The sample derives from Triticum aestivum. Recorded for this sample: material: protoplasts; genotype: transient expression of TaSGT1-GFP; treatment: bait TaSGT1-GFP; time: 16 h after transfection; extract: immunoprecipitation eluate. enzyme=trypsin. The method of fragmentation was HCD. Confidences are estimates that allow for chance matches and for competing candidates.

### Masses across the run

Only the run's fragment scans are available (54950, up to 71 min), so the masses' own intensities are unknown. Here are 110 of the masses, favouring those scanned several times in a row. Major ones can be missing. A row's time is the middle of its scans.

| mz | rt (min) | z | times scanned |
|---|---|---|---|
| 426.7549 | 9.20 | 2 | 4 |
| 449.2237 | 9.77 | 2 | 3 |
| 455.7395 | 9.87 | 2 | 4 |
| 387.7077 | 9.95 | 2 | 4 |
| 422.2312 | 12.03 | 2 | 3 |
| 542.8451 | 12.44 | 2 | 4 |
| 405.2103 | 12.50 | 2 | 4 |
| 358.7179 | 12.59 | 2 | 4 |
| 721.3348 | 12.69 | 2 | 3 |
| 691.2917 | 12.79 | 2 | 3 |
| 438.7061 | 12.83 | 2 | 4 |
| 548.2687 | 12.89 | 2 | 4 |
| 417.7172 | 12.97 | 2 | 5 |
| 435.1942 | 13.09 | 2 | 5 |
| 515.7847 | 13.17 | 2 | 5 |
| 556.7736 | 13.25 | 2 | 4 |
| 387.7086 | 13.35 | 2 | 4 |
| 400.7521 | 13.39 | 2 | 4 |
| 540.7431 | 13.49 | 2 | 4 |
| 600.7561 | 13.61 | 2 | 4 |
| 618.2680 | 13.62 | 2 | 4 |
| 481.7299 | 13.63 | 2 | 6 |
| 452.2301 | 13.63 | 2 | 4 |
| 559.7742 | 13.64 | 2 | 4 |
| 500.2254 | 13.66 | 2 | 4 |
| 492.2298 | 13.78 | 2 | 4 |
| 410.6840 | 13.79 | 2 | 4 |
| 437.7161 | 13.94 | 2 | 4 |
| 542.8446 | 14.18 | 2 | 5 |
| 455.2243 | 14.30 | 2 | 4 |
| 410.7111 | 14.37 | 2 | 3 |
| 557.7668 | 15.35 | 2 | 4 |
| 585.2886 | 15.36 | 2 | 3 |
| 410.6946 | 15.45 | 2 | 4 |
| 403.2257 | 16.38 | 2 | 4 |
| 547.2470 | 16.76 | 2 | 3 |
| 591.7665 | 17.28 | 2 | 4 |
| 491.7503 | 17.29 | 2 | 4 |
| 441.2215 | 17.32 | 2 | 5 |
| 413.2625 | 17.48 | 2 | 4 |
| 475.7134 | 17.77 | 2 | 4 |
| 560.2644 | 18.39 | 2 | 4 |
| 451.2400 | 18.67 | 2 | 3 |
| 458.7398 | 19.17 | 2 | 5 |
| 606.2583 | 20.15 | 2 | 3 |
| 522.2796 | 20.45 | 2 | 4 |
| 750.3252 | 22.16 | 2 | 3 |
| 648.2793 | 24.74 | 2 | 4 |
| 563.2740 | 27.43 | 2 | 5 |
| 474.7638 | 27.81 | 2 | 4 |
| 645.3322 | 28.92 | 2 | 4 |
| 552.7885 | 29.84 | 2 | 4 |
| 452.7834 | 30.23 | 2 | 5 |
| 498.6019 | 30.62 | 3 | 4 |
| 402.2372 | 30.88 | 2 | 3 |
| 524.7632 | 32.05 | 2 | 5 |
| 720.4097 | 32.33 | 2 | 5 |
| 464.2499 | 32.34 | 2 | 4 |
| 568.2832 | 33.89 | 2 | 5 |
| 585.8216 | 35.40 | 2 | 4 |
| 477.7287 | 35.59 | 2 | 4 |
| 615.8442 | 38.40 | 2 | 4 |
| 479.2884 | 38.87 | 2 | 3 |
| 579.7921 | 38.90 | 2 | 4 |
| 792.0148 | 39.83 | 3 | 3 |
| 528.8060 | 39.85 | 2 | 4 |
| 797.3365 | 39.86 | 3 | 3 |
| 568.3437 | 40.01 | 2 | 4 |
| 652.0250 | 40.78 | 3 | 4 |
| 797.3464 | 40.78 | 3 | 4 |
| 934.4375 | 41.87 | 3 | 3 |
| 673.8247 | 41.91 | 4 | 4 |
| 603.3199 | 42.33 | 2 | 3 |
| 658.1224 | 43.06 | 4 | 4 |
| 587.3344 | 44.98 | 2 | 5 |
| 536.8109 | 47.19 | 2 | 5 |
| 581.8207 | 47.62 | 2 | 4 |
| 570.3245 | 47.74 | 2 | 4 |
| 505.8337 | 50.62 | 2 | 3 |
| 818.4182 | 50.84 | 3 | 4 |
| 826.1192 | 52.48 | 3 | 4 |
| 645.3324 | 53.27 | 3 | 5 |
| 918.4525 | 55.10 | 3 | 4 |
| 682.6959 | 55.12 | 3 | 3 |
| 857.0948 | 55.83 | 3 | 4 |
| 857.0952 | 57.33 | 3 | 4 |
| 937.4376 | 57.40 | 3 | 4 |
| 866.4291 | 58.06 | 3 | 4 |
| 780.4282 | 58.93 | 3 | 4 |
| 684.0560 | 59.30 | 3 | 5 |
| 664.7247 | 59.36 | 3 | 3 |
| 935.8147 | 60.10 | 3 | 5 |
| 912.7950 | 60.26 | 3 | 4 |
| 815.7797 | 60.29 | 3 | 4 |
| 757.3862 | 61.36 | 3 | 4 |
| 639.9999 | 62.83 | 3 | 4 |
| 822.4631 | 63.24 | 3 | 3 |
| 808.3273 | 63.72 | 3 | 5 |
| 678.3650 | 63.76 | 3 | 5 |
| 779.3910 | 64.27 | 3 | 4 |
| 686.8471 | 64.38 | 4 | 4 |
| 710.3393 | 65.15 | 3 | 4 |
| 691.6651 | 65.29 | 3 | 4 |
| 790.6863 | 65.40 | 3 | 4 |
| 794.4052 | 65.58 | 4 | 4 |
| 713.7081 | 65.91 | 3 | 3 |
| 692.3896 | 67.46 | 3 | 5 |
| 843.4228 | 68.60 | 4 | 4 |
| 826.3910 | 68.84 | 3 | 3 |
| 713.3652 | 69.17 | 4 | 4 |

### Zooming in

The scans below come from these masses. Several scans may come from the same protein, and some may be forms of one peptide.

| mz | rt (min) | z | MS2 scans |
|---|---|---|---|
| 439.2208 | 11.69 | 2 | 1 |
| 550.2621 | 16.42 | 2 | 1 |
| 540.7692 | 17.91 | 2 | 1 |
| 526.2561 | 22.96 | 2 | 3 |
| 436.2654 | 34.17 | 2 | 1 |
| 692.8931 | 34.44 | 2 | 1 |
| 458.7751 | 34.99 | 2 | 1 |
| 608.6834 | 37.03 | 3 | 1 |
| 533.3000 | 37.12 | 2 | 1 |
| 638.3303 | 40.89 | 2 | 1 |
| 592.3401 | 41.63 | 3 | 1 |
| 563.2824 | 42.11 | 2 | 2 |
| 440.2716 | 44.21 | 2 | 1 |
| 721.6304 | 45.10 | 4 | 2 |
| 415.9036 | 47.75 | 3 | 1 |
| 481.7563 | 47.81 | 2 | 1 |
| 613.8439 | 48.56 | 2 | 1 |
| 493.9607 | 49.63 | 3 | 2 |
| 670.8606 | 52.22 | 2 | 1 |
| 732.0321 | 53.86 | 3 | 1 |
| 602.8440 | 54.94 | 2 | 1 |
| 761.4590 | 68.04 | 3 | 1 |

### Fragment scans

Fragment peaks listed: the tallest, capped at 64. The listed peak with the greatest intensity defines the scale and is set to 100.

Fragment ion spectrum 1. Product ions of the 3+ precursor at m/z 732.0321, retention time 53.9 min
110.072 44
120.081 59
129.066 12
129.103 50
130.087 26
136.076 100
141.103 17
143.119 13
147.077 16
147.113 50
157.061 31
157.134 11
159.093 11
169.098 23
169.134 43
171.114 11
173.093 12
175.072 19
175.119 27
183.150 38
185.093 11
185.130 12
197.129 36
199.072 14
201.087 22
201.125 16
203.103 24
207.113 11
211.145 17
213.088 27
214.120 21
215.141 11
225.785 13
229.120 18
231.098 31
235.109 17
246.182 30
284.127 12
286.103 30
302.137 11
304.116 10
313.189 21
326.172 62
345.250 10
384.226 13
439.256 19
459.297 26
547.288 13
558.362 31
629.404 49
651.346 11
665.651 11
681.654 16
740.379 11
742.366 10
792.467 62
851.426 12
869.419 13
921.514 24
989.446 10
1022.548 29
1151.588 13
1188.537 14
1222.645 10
Fragment ions: {"y1 +K": 147.11, "y2 +V": 246.18, "y3 +V": 345.25, "y4 +N": 459.30, "y5 +V": 558.36, "y6 +A": 629.40, "y7 +Y": 792.47, "y8 +E": 921.51, "y9 +T": 1022.55, "y10 +E": 1151.59, "y11 +A": 1222.65, "b2 +SS": 175.07, "b3 +E": 304.12, "b7": 742.37, "y1-H2O": 129.10, "y1-NH3": 130.09, "b2-H2O": 157.06, "b3-H2O": 286.10, "a2": 147.08, "TEA-H2O internal": 284.13, "TEA internal": 302.14, "VNV internal": 313.19, "EPV internal": 326.17, "AVNV internal": 384.23, "PVEL internal": 439.26, "imm Y": 136.08}
Sequence: SSEPVELTEAETEYAVNVVK
Assignment confidence: 0.99

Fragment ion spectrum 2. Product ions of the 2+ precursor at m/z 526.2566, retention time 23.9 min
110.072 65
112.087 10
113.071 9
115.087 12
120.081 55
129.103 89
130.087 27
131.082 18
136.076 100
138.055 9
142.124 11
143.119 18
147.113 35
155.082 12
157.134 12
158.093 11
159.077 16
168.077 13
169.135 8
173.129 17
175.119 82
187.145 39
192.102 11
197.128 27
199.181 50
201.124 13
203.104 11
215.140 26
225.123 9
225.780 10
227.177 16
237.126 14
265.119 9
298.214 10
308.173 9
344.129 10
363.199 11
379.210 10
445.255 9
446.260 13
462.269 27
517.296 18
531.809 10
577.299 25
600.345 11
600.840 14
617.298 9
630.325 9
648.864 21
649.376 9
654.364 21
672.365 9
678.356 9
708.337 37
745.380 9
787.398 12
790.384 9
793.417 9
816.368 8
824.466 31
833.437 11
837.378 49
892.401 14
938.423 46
Fragment ions: {"y1 +R": 175.12, "y3 +TS": 363.20, "y4 +V": 462.27, "y5 +D": 577.30, "y6 +M": 708.34, "y7 +E": 837.38, "y8 +T": 938.42, "b2 +IT": 215.14, "y1-NH3": 158.09, "b2-H2O": 197.13, "a2": 187.15, "imm R-NH3": 112.09}
Sequence: ITEMDVTSR
Assignment confidence: 0.99

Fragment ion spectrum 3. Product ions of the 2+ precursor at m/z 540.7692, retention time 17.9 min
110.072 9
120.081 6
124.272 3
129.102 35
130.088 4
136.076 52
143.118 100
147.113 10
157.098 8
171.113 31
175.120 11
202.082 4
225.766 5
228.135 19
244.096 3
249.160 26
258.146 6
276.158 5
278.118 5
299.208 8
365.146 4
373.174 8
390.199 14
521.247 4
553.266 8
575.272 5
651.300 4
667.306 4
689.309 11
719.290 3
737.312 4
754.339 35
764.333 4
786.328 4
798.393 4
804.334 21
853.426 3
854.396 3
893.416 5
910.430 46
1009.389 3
Fragment ions: {"y1 +K": 147.11, "y2 +E": 276.16, "y3 +N": 390.20, "y4 +Y": 553.27, "y5 +N": 667.31, "y6 +S": 754.34, "y8 +GV": 910.43, "b2 +AV": 171.11, "b3 +G": 228.14, "y1-H2O": 129.10, "y1-NH3": 130.09, "y2-H2O": 258.15, "y3-NH3": 373.17, "y6-NH3": 737.31, "a2": 143.12, "VG internal": 157.10, "SN internal": 202.08, "NE internal": 244.10, "SNY internal": 365.15, "imm Y": 136.08}
Sequence: AVGVSNYNEK
Assignment confidence: 0.99

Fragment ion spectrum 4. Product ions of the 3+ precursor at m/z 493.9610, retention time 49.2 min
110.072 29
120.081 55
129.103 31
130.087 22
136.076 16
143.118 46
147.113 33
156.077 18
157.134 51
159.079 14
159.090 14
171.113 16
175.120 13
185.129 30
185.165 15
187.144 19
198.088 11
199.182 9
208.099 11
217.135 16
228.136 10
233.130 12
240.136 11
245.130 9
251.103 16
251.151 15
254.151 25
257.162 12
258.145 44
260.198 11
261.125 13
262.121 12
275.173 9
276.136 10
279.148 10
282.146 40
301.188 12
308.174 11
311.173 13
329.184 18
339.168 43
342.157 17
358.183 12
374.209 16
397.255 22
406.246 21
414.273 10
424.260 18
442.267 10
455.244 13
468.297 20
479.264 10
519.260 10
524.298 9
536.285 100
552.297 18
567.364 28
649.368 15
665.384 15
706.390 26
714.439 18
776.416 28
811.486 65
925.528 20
Fragment ions: {"y1 +K": 147.11, "y2 +L": 260.20, "y3 +H": 397.26, "y4 +A": 468.30, "y5 +V": 567.36, "y6 +F": 714.44, "y7 +P": 811.49, "y7²⁺": 406.25, "y8 +N": 925.53, "b2 +IA": 185.13, "b4 +SG": 329.18, "b5 +L": 442.27, "y1-H2O": 129.10, "y1-NH3": 130.09, "b3-H2O": 254.15, "b4-H2O": 311.17, "b5-H2O": 424.26, "a2": 157.13, "a4": 301.19, "a5": 414.27, "SGL-H2O internal": 240.14, "SGL internal": 258.15, "VAH internal": 308.17, "FVAH internal": 455.24, "PFVAH internal": 552.30, "PFVAHL internal": 665.38, "imm H": 110.07, "imm F": 120.08}
Sequence: IASGLLNPFVAHLK
Assignment confidence: 0.99

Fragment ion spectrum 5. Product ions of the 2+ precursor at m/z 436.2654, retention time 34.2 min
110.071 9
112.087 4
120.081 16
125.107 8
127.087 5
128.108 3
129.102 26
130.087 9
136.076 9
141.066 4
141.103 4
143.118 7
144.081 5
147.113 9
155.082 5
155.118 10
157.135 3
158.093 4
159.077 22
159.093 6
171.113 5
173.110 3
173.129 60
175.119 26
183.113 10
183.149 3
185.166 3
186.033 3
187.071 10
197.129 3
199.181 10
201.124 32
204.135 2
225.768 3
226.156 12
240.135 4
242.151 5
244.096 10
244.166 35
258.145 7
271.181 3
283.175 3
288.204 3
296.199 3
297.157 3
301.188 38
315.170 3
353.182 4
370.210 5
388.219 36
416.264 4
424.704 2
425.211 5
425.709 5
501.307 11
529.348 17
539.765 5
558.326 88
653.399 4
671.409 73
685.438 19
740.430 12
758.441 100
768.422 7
Fragment ions: {"y1 +K": 147.11, "y2 +P": 244.17, "y3 +G": 301.19, "y4 +S": 388.22, "y5 +L": 501.31, "y6 +G": 558.33, "y7 +L": 671.41, "y8 +S": 758.44, "b2 +LS": 201.12, "y1-H2O": 129.10, "y1-NH3": 130.09, "y2-H2O": 226.16, "y3-H2O": 283.18, "y4-H2O": 370.21, "y5-H2O²⁺": 242.15, "y7-H2O": 653.40, "y8-H2O": 740.43, "b2-H2O": 183.11, "b3-H2O": 296.20, "a2": 173.13, "GP-CO internal": 127.09, "LG-CO internal": 143.12, "GP internal": 155.08, "LG internal": 171.11, "SLG-H2O internal": 240.14, "SLG internal": 258.15}
Sequence: LSLGLSGPK
Assignment confidence: 0.99

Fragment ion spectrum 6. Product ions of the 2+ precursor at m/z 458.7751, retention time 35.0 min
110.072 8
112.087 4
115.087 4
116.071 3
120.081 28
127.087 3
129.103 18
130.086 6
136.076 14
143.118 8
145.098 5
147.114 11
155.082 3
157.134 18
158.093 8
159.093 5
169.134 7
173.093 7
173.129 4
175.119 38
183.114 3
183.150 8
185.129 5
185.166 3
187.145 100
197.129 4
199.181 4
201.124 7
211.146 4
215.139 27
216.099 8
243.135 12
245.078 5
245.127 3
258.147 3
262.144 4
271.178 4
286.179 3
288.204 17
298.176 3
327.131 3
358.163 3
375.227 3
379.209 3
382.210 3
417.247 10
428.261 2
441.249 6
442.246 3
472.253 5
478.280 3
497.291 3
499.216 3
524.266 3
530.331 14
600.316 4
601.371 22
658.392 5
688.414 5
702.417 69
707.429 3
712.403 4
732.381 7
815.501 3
Fragment ions: -
Sequence: unidentified

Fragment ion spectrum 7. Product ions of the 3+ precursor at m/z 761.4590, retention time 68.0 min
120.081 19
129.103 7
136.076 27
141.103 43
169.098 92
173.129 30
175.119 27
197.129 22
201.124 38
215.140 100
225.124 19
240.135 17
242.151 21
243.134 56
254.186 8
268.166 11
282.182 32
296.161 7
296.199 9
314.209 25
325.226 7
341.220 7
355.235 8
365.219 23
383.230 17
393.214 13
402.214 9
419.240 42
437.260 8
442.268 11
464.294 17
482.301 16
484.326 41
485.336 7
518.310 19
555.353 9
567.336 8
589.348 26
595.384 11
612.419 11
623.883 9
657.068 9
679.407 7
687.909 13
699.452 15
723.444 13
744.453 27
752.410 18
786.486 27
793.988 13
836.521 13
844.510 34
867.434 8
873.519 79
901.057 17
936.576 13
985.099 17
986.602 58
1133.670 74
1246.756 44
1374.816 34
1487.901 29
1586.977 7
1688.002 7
Fragment ions: {"y1 +R": 175.12, "y4 +PVL": 484.33, "y5 +K": 612.42, "y6 +S": 699.45, "y7 +S": 786.49, "y8 +S": 873.52, "y8²⁺": 437.26, "y9 +L": 986.60, "y10 +F": 1133.67, "y10²⁺": 567.34, "y11 +L": 1246.76, "y11²⁺": 623.88, "y12 +Q": 1374.82, "y12²⁺": 687.91, "y13 +L": 1487.90, "y13²⁺": 744.45, "y14 +V": 1586.98, "y14²⁺": 793.99, "y15 +T": 1688.00, "y15²⁺": 844.51, "y16²⁺ +I": 901.06, "y17²⁺ +A": 936.58, "y18²⁺ +P": 985.10, "y18³⁺": 657.07, "b2 +EL": 243.13, "b2-H2O": 225.12, "b3-H2O": 296.16, "b4-H2O": 393.21, "a2": 215.14, "AP-CO internal": 141.10, "AP internal": 169.10, "TV-CO internal": 173.13, "PV internal": 197.13, "TV internal": 201.12, "APA internal": 240.14, "LQ internal": 242.15, "LAP internal": 282.18, "ITV-H2O internal": 296.20, "ITV internal": 314.21, "KPV internal": 325.23, "VLQ internal": 341.22, "LQL internal": 355.24, "PAIT internal": 383.23, "TVLQ internal": 442.27, "PAITV internal": 482.30, "PAITVL internal": 595.38, "imm F": 120.08}
Sequence: ELAPAITVLQLFLSSSKPVLR
Assignment confidence: 0.90

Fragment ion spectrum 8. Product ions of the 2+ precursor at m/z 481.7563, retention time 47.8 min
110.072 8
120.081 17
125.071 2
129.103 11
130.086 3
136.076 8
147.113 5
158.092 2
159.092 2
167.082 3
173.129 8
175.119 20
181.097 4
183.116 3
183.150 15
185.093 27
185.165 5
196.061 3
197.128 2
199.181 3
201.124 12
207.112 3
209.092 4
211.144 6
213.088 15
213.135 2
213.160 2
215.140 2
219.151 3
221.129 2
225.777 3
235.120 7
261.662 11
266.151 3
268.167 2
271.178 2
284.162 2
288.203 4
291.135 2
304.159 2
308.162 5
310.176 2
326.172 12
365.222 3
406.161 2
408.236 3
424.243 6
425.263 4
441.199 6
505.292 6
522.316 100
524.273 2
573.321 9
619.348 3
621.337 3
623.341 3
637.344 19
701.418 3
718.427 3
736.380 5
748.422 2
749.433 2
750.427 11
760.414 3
Fragment ions: {"y1 +R": 175.12, "y2 +L": 288.20, "y3 +H": 425.26, "y4 +P": 522.32, "y4²⁺": 261.66, "y5 +D": 637.34, "y6 +L": 750.43, "y7²⁺ +P": 424.24, "b2 +DP": 213.09, "b3 +L": 326.17, "b4 +D": 441.20, "y1-NH3": 158.09, "y2-NH3": 271.18, "y3-NH3": 408.24, "y4-NH3": 505.29, "b3-H2O": 308.16, "a2": 185.09, "PL-CO internal": 183.15, "PL internal": 211.14, "PH internal": 235.12, "imm H": 110.07}
Sequence: DPLDPHLR
Assignment confidence: 0.99

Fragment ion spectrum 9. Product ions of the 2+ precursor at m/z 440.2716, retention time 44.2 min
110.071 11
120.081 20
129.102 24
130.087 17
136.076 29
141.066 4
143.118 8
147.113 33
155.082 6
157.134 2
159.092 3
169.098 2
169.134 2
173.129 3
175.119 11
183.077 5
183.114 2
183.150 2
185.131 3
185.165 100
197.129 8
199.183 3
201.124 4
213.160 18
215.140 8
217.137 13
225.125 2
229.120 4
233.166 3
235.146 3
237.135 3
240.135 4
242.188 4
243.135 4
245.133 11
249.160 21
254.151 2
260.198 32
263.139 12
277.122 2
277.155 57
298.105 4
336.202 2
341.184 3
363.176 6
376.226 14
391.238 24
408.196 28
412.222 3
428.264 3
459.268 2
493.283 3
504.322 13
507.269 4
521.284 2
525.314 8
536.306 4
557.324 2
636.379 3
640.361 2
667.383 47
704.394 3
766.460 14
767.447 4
Fragment ions: {"y1 +K": 147.11, "y2 +I": 260.20, "y3 +M": 391.24, "y4 +L": 504.32, "y5 +Y": 667.38, "y6 +V": 766.46, "b2 +LV": 213.16, "b3 +Y": 376.23, "y1-H2O": 129.10, "y1-NH3": 130.09, "y2-H2O": 242.19, "a2": 185.17, "LM-CO internal": 217.14, "VY-CO internal": 235.15, "LM internal": 245.13, "YL-CO internal": 249.16, "VY internal": 263.14, "YL internal": 277.16, "YLM internal": 408.20, "YLMI internal": 521.28, "imm Y": 136.08}
Sequence: LVYLMIK
Assignment confidence: 0.95

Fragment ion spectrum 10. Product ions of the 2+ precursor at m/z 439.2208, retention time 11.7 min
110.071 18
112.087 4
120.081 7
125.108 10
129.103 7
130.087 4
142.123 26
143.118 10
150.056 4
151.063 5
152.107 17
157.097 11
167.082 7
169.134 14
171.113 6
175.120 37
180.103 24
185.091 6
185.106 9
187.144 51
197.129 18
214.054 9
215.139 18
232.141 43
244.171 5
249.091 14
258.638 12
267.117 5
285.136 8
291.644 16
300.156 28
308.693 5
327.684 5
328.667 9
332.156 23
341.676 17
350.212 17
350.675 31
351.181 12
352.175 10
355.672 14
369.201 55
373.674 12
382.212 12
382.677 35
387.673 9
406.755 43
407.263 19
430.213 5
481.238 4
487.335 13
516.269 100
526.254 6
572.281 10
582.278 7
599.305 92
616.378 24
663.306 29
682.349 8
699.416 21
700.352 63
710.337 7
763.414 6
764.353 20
Fragment ions: {"y1 +R": 175.12, "y2 +G": 232.14, "y3 +H": 369.20, "y4 +F": 516.27, "y4²⁺": 258.64, "y5 +M(ox)": 663.31, "y5²⁺": 332.16, "y6 +T": 764.35, "y6²⁺": 382.68, "b2 +LT": 215.14, "y3-NH3": 352.18, "y5-CH4SO": 599.31, "y5-CH4SO²⁺": 300.16, "y6-CH4SO": 700.35, "y6-H2O²⁺": 373.67, "b2-H2O": 197.13, "a2": 187.14, "parent-H2O²⁺": 430.21, "TM(ox) internal": 249.09, "FH internal": 285.14, "imm H": 110.07, "imm R-NH3": 112.09, "imm F": 120.08}
Sequence: LTM(ox)FHGR
Assignment confidence: 0.99

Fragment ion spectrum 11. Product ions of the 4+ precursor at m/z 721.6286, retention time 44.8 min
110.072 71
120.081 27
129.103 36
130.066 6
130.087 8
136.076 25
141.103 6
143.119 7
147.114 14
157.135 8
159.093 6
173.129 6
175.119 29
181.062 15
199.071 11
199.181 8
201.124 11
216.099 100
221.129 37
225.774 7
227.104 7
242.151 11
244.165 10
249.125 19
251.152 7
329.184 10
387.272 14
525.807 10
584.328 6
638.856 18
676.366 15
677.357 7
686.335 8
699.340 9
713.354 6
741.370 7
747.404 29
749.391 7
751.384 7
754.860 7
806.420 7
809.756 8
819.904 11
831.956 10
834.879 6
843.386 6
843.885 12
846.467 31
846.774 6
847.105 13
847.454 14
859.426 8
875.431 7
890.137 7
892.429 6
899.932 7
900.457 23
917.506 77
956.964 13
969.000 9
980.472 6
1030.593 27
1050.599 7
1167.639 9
Fragment ions: {"y1 +R": 175.12, "y3 +VL": 387.27, "y6 +SSD": 676.37, "y7 +A": 747.40, "y8 +V": 846.47, "y9 +A": 917.51, "y10 +I": 1030.59, "y11 +H": 1167.64, "y11²⁺": 584.33, "y17²⁺": 831.96, "y19²⁺ +HH": 969.00, "y23³⁺": 809.76, "y25³⁺ +IQ": 890.14, "b2 +SQ": 216.10, "b3 +I": 329.18, "b2-NH3": 199.07, "TF-CO internal": 221.13, "QI internal": 242.15, "TF internal": 249.13, "HI internal": 251.15, "imm H": 110.07, "imm F": 120.08}
Sequence: SQIQTFLEHHGGPGVQHIAVASSDVLR
Assignment confidence: 0.99

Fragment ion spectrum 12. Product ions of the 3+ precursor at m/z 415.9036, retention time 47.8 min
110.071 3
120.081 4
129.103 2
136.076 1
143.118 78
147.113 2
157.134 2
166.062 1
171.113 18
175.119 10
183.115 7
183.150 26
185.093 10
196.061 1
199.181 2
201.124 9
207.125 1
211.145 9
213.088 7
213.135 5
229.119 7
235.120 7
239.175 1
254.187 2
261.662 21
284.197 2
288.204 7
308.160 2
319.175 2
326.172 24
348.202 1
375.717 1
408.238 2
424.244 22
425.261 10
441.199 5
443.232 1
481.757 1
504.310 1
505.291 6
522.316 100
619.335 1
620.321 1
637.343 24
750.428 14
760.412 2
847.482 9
Relative to scan 8, the neutral mass is about 283.19 Da heavier. The peaks in common include scan 8's y1, y2, y3, y4, y4²⁺, y5, y6 and y7²⁺.
Fragment ions: {"y1 +R": 175.12, "y2 +L": 288.20, "y3 +H": 425.26, "y3²⁺": 213.14, "y4 +P": 522.32, "y4²⁺": 261.66, "y5 +D": 637.34, "y5²⁺": 319.18, "y6 +L": 750.43, "y6²⁺": 375.72, "y7 +P": 847.48, "y7²⁺": 424.24, "y8²⁺ +D": 481.76, "b2 +GL": 171.11, "b3 +L": 284.20, "y3-NH3": 408.24, "y4-NH3": 505.29, "y5-H2O": 619.34, "y5-NH3": 620.32, "a2": 143.12, "PL-CO internal": 183.15, "DP-CO internal": 185.09, "LD-CO internal": 201.12, "PH-CO internal": 207.13, "PL internal": 211.15, "DP internal": 213.09, "LD internal": 229.12, "PH internal": 235.12, "LDP internal": 326.17, "PHL internal": 348.20, "DPLD internal": 441.20, "imm H": 110.07}
Sequence: GLLDPLDPHLR
Assignment confidence: 0.99

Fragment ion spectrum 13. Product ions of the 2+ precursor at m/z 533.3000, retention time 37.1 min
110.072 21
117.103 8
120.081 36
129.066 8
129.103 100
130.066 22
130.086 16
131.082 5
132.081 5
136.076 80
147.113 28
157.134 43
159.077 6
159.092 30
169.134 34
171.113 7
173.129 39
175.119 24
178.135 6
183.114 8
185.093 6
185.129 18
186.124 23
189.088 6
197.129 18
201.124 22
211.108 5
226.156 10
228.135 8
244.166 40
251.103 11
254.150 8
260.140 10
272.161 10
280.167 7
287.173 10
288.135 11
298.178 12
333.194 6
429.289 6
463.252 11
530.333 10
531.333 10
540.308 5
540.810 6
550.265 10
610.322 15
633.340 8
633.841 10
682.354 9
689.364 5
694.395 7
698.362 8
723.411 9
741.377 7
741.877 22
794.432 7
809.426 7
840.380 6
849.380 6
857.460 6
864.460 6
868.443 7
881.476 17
Fragment ions: {"y1 +K": 147.11, "y4 +SQT": 463.25, "y5 +F": 610.32, "y6 +L": 723.41, "y8 +SA": 881.48, "b2 +AL": 185.13, "b3 +S": 272.16, "y1-H2O": 129.10, "y1-NH3": 130.09, "b3-H2O": 254.15, "a2": 157.13, "a3": 244.17, "imm F": 120.08}
Sequence: ALSALFSQTK
Assignment confidence: 0.99

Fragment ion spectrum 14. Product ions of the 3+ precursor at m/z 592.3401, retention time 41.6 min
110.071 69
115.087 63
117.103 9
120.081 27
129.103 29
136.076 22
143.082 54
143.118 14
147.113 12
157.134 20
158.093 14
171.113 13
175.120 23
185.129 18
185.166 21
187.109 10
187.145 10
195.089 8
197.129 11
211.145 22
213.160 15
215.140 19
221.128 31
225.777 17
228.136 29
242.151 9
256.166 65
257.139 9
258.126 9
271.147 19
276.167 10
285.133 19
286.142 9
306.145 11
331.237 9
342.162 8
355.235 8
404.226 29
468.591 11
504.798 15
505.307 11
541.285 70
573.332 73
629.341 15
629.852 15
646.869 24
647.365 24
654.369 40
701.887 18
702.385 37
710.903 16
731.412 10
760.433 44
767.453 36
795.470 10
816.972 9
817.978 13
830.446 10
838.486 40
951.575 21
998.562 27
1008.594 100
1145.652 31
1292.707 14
Fragment ions: {"y1 +R": 175.12, "y2 +T": 276.17, "y3 +Q": 404.23, "y4 +H": 541.29, "y4²⁺": 271.15, "y5 +L": 654.37, "y6 +L": 767.45, "y7 +A": 838.49, "y8 +L": 951.58, "y9 +G": 1008.59, "y9²⁺": 504.80, "y10 +H": 1145.65, "y10²⁺": 573.33, "y11²⁺ +F": 646.87, "y12²⁺ +Q": 710.90, "y13²⁺ +V": 760.43, "y14²⁺ +L": 816.97, "b2 +AA": 143.08, "b3 +L": 256.17, "b4 +V": 355.24, "y1-NH3": 158.09, "y12-H2O²⁺": 701.89, "y12-NH3²⁺": 702.39, "a2": 115.09, "GL-CO internal": 143.12, "AL-CO internal": 157.13, "GL internal": 171.11, "AL internal": 185.13, "LV-CO internal": 185.17, "HG internal": 195.09, "LV internal": 213.16, "VQ internal": 228.14, "GLA internal": 242.15, "FH-CO internal": 257.14, "FH internal": 285.13, "imm H": 110.07, "imm F": 120.08, "y11²⁺+i": 647.37}
Sequence: AALVQFHGLALLHQTR
Assignment confidence: 0.99

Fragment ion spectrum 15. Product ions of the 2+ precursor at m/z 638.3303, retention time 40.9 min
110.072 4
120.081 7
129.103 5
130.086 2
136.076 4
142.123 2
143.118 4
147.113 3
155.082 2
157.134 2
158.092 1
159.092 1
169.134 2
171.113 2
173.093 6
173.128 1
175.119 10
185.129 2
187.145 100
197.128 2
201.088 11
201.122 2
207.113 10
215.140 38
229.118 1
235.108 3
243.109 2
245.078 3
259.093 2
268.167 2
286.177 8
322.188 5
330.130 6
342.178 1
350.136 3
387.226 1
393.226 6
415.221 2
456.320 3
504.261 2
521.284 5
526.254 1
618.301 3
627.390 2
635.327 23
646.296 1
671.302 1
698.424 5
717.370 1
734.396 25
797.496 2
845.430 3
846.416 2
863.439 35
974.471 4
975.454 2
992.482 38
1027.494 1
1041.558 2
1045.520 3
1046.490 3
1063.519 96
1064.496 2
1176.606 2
Fragment ions: {"y1 +K": 147.11, "y4 +PLV": 456.32, "y6 +GN": 627.39, "y7 +A": 698.42, "y8 +V": 797.50, "y10 +DE": 1041.56, "y10²⁺": 521.28, "b2 +SF": 235.11, "b3 +D": 350.14, "y1-H2O": 129.10, "y1-NH3": 130.09, "a2": 207.11, "imm F": 120.08}
Sequence: SFDEVAGNPLVK
Assignment confidence: 0.90
Looks chimeric with: TLAEEVNQAFR (2+, m/z 639.33): y1 175.12, b2 215.14, b3 286.18, y2 322.19, y3 393.23, b4 415.22, y5 635.33, y6 734.40, y7 863.44, y8 992.48, y9 1063.52, y10 1176.61

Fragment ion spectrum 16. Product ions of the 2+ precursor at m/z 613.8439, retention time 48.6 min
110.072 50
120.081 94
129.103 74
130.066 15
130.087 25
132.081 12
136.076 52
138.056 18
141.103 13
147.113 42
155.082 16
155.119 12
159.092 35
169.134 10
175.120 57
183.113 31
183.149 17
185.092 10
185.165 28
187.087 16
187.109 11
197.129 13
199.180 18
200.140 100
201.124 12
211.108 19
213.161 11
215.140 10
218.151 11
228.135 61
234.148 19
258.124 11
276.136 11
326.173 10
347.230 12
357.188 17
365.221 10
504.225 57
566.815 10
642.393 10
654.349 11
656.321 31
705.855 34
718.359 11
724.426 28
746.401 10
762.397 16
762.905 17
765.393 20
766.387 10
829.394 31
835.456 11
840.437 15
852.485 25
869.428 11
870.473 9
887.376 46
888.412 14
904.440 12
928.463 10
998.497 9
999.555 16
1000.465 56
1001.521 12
Fragment ions: -
Sequence: no reliable match

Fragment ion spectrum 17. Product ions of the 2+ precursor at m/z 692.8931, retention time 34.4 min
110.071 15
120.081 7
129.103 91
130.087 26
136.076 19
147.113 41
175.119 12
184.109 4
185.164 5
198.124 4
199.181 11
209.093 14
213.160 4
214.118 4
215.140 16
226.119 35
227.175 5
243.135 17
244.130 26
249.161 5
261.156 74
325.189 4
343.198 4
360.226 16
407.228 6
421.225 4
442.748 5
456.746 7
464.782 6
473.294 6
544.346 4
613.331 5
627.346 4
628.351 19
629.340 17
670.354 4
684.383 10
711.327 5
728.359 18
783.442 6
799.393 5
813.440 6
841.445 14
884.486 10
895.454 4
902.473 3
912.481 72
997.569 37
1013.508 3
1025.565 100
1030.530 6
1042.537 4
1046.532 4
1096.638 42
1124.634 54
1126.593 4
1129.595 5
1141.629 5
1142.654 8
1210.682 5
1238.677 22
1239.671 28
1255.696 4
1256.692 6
Fragment ions: {"y1 +K": 147.11, "y2 +N": 261.16, "y3 +V": 360.23, "y5 +AL": 544.35, "y8²⁺ +RDI": 464.78, "y10 +VD": 1142.65, "b2 +LE": 243.14, "b5 +VDR": 613.33, "b6 +D": 728.36, "b7 +I": 841.45, "b7²⁺": 421.23, "b8 +A": 912.48, "b8²⁺": 456.75, "b9 +L": 1025.57, "b10 +V": 1124.63, "b11 +N": 1238.68, "y1-H2O": 129.10, "y1-NH3": 130.09, "y2-NH3": 244.13, "y3-NH3": 343.20, "y11-H2O²⁺": 627.35, "b6-NH3": 711.33, "b8-NH3": 895.45, "a2": 215.14, "a8": 884.49, "a9": 997.57, "a10": 1096.64, "a11": 1210.68, "parent-NH3²⁺": 684.38, "LV-CO internal": 185.16, "LV internal": 213.16, "VN internal": 214.12, "b11+i": 1239.67}
Sequence: LEVDRDIALVNK
Assignment confidence: 0.99

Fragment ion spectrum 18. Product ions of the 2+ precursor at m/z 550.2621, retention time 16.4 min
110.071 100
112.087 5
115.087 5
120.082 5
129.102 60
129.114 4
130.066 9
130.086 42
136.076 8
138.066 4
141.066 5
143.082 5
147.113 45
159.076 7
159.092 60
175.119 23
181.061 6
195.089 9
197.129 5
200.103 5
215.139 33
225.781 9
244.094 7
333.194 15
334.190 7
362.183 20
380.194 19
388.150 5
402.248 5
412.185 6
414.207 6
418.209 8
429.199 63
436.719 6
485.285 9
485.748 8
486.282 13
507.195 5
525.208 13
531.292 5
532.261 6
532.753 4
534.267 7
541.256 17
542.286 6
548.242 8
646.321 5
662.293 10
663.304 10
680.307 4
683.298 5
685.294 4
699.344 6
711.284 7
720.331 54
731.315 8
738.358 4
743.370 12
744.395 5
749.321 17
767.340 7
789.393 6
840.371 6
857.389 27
Fragment ions: {"y1 +K": 147.11, "y2 +W": 333.19, "y4 +NS": 534.27, "y5 +E": 663.30, "y6 +G": 720.33, "y7 +H": 857.39, "y7²⁺": 429.20, "y8²⁺ +L": 485.75, "b3 +ELH": 380.19, "b6 +GEN": 680.31, "b7 +S": 767.34, "y1-H2O": 129.10, "y1-NH3": 130.09, "y7-NH3": 840.37, "b3-H2O": 362.18, "b5-H2O": 548.24, "b6-H2O": 662.29, "b7-H2O": 749.32, "a2": 215.14, "parent-H2O²⁺": 541.26, "HG internal": 195.09, "GENS internal": 388.15, "imm H": 110.07, "imm W": 159.09}
Sequence: ELHGENSWK
Assignment confidence: 0.99
Looks chimeric with: ENNPDLAGDR (2+, m/z 550.75): y1 175.12, b2 244.09, y4 418.21, y5 531.29, y6 646.32, b6 683.30, y7 743.37

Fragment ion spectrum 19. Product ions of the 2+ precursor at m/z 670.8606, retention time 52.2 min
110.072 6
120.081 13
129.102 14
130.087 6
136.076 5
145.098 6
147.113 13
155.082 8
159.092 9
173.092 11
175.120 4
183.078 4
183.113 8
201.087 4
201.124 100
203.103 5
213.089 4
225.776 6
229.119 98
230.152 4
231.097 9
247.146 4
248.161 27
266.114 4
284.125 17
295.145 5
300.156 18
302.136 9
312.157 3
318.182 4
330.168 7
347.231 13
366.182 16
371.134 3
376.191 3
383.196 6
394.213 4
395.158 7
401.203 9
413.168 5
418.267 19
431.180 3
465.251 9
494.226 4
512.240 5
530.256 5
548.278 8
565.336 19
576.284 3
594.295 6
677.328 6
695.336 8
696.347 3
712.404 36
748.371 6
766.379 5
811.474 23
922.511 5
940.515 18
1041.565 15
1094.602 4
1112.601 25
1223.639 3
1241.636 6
Fragment ions: {"y1 +K": 147.11, "y2 +T": 248.16, "y3 +V": 347.23, "y4 +A": 418.27, "y5 +F": 565.34, "y6 +F": 712.40, "y7 +V": 811.47, "y8 +E": 940.52, "y9 +T": 1041.57, "y10 +A": 1112.60, "y11 +E": 1241.64, "b2 +VE": 229.12, "b3 +A": 300.16, "b4 +T": 401.20, "y1-H2O": 129.10, "y1-NH3": 130.09, "y2-H2O": 230.15, "y8-H2O": 922.51, "y11-H2O": 1223.64, "b4-H2O": 383.20, "b5-H2O": 512.24, "a2": 201.12, "AT-CO internal": 145.10, "AT-H2O internal": 155.08, "AT internal": 173.09, "EA-H2O internal": 183.08, "EA internal": 201.09, "TE-CO internal": 203.10, "TE-H2O internal": 213.09, "TE internal": 231.10, "VF internal": 247.15, "EAT-H2O internal": 284.13, "FF internal": 295.15, "EAT internal": 302.14, "TEV-H2O internal": 312.16, "FAV internal": 318.18, "TEV internal": 330.17, "FFA internal": 366.18, "VFF internal": 394.21, "EATE internal": 431.18, "VFFA internal": 465.25, "imm F": 120.08}
Sequence: VEATEVFFAVTK
Assignment confidence: 0.99

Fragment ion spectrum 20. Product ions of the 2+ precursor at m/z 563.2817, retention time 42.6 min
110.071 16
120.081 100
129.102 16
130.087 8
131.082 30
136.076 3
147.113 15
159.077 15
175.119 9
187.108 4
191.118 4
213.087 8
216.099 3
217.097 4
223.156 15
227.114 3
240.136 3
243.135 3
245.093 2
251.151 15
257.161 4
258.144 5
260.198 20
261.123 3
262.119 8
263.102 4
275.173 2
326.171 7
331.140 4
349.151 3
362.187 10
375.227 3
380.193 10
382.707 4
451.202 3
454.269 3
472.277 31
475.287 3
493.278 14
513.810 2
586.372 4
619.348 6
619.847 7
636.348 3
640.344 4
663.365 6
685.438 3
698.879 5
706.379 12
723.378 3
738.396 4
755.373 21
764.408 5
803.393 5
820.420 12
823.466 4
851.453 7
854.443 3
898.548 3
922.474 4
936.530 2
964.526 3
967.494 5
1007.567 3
Fragment ions: {"y1 +K": 147.11, "y2 +L": 260.20, "y3 +D": 375.23, "y4 +P": 472.28, "y5 +F": 619.35, "y6 +S": 706.38, "y7 +N": 820.42, "y8 +F": 967.49, "b2 +SA": 159.08, "y1-H2O": 129.10, "y1-NH3": 130.09, "y4-H2O": 454.27, "y7-NH3": 803.39, "a2": 131.08, "PD internal": 213.09, "FN internal": 262.12, "PDL internal": 326.17, "FNS-H2O internal": 331.14, "FNS internal": 349.15, "imm F": 120.08}
Sequence: SAFNSFPDLK
Assignment confidence: 0.99
Looks chimeric with: HIEIFDVASPDRPAVQISQK (4+, m/z 563.30): b2 251.15, y2 275.17, b3 380.19, y4 475.29, b4 493.28, b5 640.34, b6 755.37, b7 854.44

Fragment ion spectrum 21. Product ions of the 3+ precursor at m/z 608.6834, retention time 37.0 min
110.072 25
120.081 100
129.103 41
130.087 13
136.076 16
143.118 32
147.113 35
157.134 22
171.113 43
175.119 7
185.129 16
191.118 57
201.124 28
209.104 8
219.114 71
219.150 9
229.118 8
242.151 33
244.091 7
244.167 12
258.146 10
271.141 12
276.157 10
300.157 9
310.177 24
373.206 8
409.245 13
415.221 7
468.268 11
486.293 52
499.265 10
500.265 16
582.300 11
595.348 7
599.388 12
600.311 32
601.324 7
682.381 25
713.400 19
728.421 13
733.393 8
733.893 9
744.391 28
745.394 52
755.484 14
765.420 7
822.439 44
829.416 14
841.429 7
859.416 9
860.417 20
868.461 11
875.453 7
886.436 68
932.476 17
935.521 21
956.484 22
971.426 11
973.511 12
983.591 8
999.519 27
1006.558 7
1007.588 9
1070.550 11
Fragment ions: {"y1 +K": 147.11, "y2 +P": 244.17, "y5 +NLK": 599.39, "y7 +GV": 755.48, "y9 +DL": 983.59, "b4": 499.27, "b5 +T": 600.31, "b6 +L": 713.40, "b8 +QD": 956.48, "y1-H2O": 129.10, "y1-NH3": 130.09, "b2-NH3²⁺": 120.08, "b5-H2O": 582.30, "GVN internal": 271.14}
Sequence: RVDQTLQDLGVNLKPK
Assignment confidence: 0.98
Looks chimeric with: GDLGM(ox)EIPIEK (2+, m/z 609.31): y2 276.16, y4 486.29, y6 728.42, y7 875.45, y8 932.48

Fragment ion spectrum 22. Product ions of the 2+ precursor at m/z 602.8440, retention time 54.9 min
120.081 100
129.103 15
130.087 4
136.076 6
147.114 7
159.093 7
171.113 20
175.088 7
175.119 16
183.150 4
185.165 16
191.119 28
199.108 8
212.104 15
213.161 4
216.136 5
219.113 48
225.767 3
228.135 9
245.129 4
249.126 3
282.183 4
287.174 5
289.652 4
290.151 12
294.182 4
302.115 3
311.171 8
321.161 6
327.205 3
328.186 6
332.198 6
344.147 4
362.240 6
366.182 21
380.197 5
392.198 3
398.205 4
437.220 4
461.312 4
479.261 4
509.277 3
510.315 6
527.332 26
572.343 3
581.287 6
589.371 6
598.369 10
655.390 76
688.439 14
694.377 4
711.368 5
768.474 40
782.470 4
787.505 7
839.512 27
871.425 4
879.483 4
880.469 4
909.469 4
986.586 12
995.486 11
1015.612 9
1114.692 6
Fragment ions: {"y1 +R": 175.12, "y5": 527.33, "y6 +A": 598.37, "y7 +G": 655.39, "y8 +L": 768.47, "y9 +A": 839.51, "y10 +F": 986.59, "b2 +FA": 219.11, "b3 +F": 366.18, "b4 +A": 437.22, "a2": 191.12, "LG internal": 171.11, "APL internal": 282.18, "AFA internal": 290.15, "FAL internal": 332.20, "imm F": 120.08}
Sequence: FAFALGAPLAAR
Assignment confidence: 0.99

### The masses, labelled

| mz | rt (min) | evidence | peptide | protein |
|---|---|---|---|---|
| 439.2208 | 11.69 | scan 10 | LTM(ox)FHGR | - |
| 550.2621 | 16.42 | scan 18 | ELHGENSWK | Phospholipase A1 (A0A9R1DQ24) |
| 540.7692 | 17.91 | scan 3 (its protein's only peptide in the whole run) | AVGVSNYNEK | NADP-dependent oxidoreductase domain-containing protein (A0A9R1ET75) (rests on one peptide) |
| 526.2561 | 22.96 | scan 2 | ITEMDVTSR | Coatomer subunit gamma (A0A9R1GMP3) |
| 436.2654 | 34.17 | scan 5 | LSLGLSGPK | a variant or close relative of Coatomer subunit gamma (A0A9R1GMP3) |
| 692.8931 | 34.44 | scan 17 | LEVDRDIALVNK | Phospholipase A1 (A0A9R1DQ24) |
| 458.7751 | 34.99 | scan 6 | unknown | - |
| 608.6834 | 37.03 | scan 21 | RVDQTLQDLGVNLKPK | Myb-like domain-containing protein (A0A9R1IY04) |
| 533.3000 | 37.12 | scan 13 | ALSALFSQTK | Myb-like domain-containing protein (A0A9R1IY04) |
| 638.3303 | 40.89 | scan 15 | SFDEVAGNPLVK | Myb-like domain-containing protein (A0A9R1IY04) |
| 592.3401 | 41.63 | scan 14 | AALVQFHGLALLHQTR | Coatomer subunit gamma (A0A9R1GMP3) |
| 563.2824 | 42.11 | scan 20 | SAFNSFPDLK | Phospholipase A1 (A0A9R1DQ24) |
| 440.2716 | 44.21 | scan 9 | LVYLMIK | Coatomer subunit gamma (A0A9R1GMP3) |
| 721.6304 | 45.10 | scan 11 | SQIQTFLEHHGGPGVQHIAVASSDVLR | 4-hydroxyphenylpyruvate dioxygenase (A0A9R1IIB8) |
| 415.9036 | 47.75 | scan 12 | GLLDPLDPHLR | Phospholipase A1 (A0A9R1DQ24) |
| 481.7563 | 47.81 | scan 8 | DPLDPHLR | Phospholipase A1 (A0A9R1DQ24) |
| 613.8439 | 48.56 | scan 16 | unknown | - |
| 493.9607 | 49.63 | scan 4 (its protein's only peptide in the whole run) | IASGLLNPFVAHLK | COP1-interacting protein 7 (A0A9R1N3H0) (rests on one peptide) |
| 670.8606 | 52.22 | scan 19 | VEATEVFFAVTK | Coatomer subunit gamma (A0A9R1GMP3) |
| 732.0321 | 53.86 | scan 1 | SSEPVELTEAETEYAVNVVK | Coatomer subunit gamma (A0A9R1GMP3) |
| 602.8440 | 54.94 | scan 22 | FAFALGAPLAAR | 4-hydroxyphenylpyruvate dioxygenase (A0A9R1IIB8) |
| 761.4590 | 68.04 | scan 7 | ELAPAITVLQLFLSSSKPVLR | Coatomer subunit gamma (A0A9R1GMP3) |

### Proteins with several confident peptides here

- Scans 1, 2, 5, 7, 9, 14 and 19: 7 peptides of Coatomer subunit gamma (CFC21_058308, A0A9R1GMP3) or of its close relatives.
- Scans 8, 12, 17, 18 and 20: 5 peptides of Phospholipase A1 (CFC21_012408, A0A9R1DQ24). These scans cover residues 47-66, 308-317 and 384-395 of its 434 residues.
- Scans 11 and 22: 2 peptides of 4-hydroxyphenylpyruvate dioxygenase (CFC21_087562, A0A9R1IIB8). These scans cover residues 61-72 and 279-305 of its 436 residues.
- Scans 13, 15 and 21: 3 peptides of Myb-like domain-containing protein (CFC21_013395, A0A9R1IY04). These scans cover residues 186-197, 211-220 and 322-337 of its 441 residues.